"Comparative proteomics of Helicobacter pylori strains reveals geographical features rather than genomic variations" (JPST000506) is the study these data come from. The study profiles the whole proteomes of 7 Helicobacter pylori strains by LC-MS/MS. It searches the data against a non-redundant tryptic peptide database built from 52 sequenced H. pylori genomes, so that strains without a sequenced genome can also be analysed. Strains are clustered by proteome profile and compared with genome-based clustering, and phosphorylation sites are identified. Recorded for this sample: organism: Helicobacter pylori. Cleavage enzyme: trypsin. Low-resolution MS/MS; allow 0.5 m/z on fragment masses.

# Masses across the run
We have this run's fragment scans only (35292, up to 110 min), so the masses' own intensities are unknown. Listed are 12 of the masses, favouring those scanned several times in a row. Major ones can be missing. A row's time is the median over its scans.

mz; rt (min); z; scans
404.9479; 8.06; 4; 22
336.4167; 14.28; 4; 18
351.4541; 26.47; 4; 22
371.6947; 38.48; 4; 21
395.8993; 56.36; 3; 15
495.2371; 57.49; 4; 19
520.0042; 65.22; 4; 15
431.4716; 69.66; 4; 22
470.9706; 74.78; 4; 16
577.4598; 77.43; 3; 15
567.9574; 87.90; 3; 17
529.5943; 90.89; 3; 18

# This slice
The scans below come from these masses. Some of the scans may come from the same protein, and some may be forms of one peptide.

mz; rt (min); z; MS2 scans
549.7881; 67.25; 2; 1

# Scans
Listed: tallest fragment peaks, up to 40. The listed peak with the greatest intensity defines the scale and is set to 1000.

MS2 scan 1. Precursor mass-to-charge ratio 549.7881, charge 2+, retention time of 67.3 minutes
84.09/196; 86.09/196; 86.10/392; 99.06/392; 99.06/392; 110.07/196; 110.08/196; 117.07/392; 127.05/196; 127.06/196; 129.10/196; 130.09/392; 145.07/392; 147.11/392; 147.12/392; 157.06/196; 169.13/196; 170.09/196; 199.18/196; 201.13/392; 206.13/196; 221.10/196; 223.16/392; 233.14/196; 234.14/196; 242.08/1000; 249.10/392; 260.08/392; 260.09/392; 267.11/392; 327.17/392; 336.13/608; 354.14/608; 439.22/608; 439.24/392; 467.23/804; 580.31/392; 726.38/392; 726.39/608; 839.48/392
Best match: GSDISEHLLK (confidence 99%)
Peak annotations: L/I immonium at 86.10, H immonium at 110.07, a2 at 117.07, b2-H2O at 127.05, y1-H2O at 129.10, b2 at 145.07, y1 at 147.11, b3-H2O at 242.08, b3 at 260.08, y6 at 726.39, y7 at 839.48

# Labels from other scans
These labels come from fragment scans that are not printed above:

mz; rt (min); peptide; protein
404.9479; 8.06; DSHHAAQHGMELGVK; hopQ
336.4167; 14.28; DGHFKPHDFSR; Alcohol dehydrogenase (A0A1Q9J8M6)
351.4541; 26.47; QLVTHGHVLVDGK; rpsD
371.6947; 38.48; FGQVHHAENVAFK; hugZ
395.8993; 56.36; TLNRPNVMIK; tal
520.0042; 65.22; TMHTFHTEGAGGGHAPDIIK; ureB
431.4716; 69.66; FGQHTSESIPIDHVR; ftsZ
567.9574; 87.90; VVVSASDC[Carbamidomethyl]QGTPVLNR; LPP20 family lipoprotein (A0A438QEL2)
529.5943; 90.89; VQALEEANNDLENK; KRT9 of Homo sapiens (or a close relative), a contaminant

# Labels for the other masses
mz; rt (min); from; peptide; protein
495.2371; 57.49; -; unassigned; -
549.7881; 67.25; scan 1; GSDISEHLLK; L-glutamate gamma-semialdehyde dehydrogenase (A0A7K1NZN3)
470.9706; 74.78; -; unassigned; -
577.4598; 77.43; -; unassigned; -